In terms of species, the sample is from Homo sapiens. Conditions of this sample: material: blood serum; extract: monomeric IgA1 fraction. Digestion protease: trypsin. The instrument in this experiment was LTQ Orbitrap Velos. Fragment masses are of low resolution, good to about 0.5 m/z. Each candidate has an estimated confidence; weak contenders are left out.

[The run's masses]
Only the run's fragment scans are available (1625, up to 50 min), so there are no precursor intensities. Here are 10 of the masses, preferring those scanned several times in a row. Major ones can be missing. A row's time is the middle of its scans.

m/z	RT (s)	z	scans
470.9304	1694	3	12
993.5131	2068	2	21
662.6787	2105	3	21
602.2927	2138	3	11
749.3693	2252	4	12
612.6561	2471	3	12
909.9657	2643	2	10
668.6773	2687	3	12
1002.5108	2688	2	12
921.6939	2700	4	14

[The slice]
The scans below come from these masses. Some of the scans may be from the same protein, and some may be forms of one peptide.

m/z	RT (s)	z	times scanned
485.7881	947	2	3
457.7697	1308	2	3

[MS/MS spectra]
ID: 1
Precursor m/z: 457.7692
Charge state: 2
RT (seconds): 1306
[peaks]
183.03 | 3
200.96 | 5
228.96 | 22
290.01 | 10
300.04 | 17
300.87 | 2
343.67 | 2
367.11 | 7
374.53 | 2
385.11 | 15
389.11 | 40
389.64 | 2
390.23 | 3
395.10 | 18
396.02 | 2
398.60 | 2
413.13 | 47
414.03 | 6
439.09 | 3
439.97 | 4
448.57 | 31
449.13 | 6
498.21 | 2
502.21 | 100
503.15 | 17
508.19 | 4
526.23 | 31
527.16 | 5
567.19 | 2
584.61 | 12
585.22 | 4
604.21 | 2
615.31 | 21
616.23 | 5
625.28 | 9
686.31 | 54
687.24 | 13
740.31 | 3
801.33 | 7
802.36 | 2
Likeliest peptide: LDALVLDR [good, 90%]; or LDALLVDR [speculative, 10%]
Source protein: Transient receptor potential cation channel subfamily M member 3 (TRPM3, Q9HCF6) (or a close relative)
Fragment matches for the leading candidate: a2 at 200.96, b2 at 228.96, y2 at 290.01, b3 at 300.04, y6 2+ at 343.67, y3-H2O or a4 at 385.11, b4-H2O at 395.10, b4-H2O 13C at 396.02, b4 at 413.13, b4 13C at 414.03, precursor-H2O 2+ at 448.57, y4 at 502.21, y4 13C at 503.15, y5 at 615.31, y5 13C at 616.23, b6 at 625.28, y6 at 686.31, y6 13C at 687.24, b7 at 740.31, y7 at 801.33, y7 13C at 802.36

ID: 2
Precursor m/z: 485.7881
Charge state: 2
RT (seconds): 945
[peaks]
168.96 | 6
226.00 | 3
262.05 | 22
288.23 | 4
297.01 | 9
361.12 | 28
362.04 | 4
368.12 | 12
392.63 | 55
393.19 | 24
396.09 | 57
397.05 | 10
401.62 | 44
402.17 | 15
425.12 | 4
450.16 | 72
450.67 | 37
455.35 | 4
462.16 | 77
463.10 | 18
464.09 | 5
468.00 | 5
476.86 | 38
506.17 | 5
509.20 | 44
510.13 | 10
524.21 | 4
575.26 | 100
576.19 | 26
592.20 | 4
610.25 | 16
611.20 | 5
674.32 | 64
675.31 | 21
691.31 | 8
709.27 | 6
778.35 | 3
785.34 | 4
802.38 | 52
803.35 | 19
Likeliest peptide: no peptide assigned

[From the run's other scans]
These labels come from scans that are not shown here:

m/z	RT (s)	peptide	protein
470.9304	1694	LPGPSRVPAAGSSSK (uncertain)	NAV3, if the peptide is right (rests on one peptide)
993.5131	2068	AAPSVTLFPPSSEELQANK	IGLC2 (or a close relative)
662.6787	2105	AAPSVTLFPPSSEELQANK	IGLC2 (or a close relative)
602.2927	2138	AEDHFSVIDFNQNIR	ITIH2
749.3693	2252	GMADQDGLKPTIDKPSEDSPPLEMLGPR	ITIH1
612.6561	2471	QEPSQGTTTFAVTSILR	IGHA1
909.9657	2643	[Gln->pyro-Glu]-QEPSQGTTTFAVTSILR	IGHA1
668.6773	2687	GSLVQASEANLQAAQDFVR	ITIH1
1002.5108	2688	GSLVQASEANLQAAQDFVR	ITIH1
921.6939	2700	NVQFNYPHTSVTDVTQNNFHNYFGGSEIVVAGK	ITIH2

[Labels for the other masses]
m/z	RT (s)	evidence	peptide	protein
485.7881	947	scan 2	unknown	-
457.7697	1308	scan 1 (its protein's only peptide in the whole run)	LDALVLDR	TRPM3 (or a close relative) (rests on one peptide)